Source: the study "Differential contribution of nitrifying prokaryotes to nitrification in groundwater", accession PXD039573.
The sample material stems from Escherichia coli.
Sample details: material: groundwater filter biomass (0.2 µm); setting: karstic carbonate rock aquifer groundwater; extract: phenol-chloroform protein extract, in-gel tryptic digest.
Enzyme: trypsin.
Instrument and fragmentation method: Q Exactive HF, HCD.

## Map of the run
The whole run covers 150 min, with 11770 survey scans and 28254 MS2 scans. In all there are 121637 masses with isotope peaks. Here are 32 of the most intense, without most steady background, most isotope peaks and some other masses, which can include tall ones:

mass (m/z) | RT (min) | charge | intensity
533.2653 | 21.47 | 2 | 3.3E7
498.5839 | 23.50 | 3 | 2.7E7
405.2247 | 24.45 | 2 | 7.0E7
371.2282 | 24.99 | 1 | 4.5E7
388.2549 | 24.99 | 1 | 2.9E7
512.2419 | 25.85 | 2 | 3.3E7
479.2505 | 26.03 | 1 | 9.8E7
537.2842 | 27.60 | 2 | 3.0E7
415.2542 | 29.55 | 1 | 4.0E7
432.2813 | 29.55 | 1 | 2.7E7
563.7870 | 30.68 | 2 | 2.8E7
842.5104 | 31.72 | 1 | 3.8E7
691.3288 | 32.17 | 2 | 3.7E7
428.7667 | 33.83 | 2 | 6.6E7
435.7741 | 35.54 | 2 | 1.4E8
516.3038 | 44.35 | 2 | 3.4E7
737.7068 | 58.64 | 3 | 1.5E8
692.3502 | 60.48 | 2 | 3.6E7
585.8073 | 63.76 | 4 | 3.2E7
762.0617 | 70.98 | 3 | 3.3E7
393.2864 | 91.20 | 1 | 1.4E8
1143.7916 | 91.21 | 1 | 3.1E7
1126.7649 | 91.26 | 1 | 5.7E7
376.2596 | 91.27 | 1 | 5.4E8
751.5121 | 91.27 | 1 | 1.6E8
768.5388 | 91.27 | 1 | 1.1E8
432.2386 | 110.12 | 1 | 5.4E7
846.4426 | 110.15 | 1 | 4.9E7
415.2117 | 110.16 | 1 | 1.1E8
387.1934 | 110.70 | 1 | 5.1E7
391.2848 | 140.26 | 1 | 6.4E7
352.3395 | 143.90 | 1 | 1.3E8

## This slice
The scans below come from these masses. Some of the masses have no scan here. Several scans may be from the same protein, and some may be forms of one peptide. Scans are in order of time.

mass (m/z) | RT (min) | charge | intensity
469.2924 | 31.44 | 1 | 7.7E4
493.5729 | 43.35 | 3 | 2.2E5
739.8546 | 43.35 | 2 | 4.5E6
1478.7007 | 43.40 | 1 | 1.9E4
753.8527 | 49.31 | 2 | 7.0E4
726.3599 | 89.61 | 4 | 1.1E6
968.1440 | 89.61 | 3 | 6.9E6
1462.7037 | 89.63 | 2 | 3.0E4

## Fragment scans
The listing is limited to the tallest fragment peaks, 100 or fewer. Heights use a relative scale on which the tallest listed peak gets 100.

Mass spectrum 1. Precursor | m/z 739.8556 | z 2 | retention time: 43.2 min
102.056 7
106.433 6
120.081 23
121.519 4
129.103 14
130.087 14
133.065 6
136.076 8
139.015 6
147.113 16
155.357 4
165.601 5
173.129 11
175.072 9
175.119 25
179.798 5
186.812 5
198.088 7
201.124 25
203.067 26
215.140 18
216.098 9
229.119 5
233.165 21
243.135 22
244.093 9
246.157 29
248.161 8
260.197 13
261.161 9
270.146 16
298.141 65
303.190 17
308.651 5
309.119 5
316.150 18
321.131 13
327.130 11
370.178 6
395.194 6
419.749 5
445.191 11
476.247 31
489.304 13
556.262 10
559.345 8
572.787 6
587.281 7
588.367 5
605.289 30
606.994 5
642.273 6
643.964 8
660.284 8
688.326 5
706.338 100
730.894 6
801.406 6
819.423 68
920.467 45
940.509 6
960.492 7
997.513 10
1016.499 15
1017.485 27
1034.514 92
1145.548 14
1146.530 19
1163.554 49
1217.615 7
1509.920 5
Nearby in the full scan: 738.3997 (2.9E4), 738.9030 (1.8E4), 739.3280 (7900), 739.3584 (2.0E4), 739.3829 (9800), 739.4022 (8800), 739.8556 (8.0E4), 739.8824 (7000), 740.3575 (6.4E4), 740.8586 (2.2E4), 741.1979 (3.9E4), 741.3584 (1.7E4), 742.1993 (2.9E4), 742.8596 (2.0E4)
Top hit: DSLENTLTETEAR 0.99
Peak assignments: 175.12 -> y1+ +R, 246.16 -> y2+ +A, 476.25 -> y4+ +TE, 605.29 -> y5+ +E, 706.34 -> y6+ +T, 819.42 -> y7+ +L, 920.47 -> y8+ +T, 1034.51 -> y9+ +N, 1163.55 -> y10+ +E, 203.07 -> b2+ +DS, 316.15 -> b3+ +L, 445.19 -> b4+ +E, 660.28 -> b6+ +NT, 587.28 -> y5-H2O+, 688.33 -> y6-H2O+, 801.41 -> y7-H2O+, 1016.50 -> y9-H2O+, 1017.49 -> y9-NH3+, 1145.55 -> y10-H2O+, 1146.53 -> y10-NH3+, 298.14 -> b3-H2O+, 642.27 -> b6-H2O+, 175.07 -> a2+, 173.13 -> internal SL-CO, 198.09 -> internal NT-H2O, 201.12 -> internal SL, 215.14 -> internal TL, 216.10 -> internal NT, 243.14 -> internal LE, 244.09 -> internal EN, 102.06 -> E immonium

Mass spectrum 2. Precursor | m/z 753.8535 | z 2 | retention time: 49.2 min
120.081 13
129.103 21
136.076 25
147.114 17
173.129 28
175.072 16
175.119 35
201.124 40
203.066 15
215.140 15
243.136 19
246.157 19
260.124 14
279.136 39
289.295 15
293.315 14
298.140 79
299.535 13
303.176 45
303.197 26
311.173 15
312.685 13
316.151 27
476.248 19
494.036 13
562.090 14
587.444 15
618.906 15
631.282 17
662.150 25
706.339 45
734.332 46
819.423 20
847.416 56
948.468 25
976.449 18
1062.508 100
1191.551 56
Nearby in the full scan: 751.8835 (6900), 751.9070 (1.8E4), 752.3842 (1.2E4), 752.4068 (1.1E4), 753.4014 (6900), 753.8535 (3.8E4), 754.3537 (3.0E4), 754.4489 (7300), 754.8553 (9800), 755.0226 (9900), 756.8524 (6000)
Relative to scan 1, this peptide measures about 28.00 Da heavier. Recurring here: that scan's b2+, b3+, y1+, y2+ and y4+. Moved by the same mass: that scan's y6+ to 734.33, y7+ to 847.42, y8+ to 948.47, y9+ to 1062.51, y10+ to 1191.55.
Top hit: DSLENTLT[Formyl]ETEAR 0.60; alternatively DSLENT[Formyl]LTETEAR 0.25; alternatively something unlisted 0.15
Peak assignments (first sequence): 175.12 -> y1+ +R, 246.16 -> y2+ +A, 476.25 -> y4+ +TE, 734.33 -> y6+ +T[Formyl]E, 847.42 -> y7+ +L, 948.47 -> y8+ +T, 1062.51 -> y9+ +N, 1191.55 -> y10+ +E, 203.07 -> b2+ +DS, 316.15 -> b3+ +L, 298.14 -> b3-H2O+, 175.07 -> a2+, 173.13 -> internal SL-CO, 201.12 -> internal SL, 215.14 -> internal TL, 243.14 -> internal LE

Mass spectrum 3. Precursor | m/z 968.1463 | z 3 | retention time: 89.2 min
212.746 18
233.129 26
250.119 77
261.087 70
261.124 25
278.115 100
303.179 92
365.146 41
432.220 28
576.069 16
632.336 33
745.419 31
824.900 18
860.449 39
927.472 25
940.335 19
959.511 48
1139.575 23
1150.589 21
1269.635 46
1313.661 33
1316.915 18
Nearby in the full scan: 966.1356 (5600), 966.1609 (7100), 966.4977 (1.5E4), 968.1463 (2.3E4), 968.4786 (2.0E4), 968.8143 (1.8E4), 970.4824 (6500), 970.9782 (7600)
Top hit: NYSPYYNTIDDLKDQIVDLTVGNNK 0.90
Peak assignments: 432.22 -> y4+, 632.34 -> y6+ +TV, 745.42 -> y7+ +L, 860.45 -> y8+ +D, 959.51 -> y9+ +V, 1139.58 -> y20++, 1269.64 -> y22++ +PY, 278.12 -> b2+ +NY, 365.15 -> b3+ +S, 261.09 -> b2-NH3+, 250.12 -> a2+, 233.13 -> internal PY-CO, 261.12 -> internal PY

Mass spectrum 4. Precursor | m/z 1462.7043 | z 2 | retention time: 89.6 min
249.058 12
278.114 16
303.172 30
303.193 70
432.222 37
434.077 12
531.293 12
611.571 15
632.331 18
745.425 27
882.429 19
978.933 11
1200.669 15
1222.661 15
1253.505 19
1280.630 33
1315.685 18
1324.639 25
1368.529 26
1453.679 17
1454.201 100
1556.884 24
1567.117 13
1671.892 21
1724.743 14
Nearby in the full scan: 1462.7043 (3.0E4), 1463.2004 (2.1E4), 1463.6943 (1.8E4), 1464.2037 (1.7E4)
Top hit: NYSPYYNTIDDLKDQIVDLTVGNNK + a sodium ion in place of a proton (+21.982 Da) (site open) 0.40; alternatively something unlisted 0.60
Peak assignments: 432.22 -> y4+, 531.29 -> y5+ +V, 632.33 -> y6+ +T, 745.43 -> y7+ +L, 1200.67 -> y11+, 1315.69 -> y12+ +D, 1556.88 -> y14+ +LK, 1671.89 -> y15+ +D, 1280.63 -> y22++, 278.11 -> b2+ +NY, 1253.51 -> b10+, 1368.53 -> b11+ +D, 1724.74 -> b14+ +LKD, 1453.68 -> prec-H2O++, 1454.20 -> prec-NH3++

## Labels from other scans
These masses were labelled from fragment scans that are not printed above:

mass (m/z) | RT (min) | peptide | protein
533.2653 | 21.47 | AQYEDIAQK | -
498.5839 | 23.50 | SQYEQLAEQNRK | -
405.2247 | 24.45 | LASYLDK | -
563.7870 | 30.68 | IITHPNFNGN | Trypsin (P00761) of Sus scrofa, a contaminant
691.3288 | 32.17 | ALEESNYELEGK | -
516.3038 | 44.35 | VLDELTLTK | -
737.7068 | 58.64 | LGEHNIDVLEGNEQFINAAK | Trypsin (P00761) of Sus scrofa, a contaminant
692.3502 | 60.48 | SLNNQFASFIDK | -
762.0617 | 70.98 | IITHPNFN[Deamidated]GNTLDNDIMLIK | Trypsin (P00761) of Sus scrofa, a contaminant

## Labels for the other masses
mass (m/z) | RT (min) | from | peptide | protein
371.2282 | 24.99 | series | probably an ethoxylated polymer, in a series with steps of C2H4O | -
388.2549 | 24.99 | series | probably an ethoxylated polymer, in a series with steps of C2H4O | -
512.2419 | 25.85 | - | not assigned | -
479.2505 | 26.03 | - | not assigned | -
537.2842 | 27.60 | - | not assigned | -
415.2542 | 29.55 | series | probably an ethoxylated polymer, in a series with steps of C2H4O | -
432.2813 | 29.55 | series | probably an ethoxylated polymer, in a series with steps of C2H4O | -
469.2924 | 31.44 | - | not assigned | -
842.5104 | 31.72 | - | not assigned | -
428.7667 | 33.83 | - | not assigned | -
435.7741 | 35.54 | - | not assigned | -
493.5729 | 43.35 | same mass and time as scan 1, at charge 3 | DSLENTLTETEAR | -
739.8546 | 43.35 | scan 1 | DSLENTLTETEAR | -
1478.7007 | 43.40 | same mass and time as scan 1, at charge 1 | DSLENTLTETEAR | -
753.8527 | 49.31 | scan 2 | DSLENTLT[Formyl]ETEAR (site uncertain) | -
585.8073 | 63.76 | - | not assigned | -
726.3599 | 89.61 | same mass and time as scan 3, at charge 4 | NYSPYYNTIDDLKDQIVDLTVGNNK | -
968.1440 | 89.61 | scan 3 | NYSPYYNTIDDLKDQIVDLTVGNNK | -
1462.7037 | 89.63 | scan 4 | NYSPYYNTIDDLKDQIVDLTVGNNK + a sodium ion in place of a proton (+21.982 Da) (site open) (only a guess) | -
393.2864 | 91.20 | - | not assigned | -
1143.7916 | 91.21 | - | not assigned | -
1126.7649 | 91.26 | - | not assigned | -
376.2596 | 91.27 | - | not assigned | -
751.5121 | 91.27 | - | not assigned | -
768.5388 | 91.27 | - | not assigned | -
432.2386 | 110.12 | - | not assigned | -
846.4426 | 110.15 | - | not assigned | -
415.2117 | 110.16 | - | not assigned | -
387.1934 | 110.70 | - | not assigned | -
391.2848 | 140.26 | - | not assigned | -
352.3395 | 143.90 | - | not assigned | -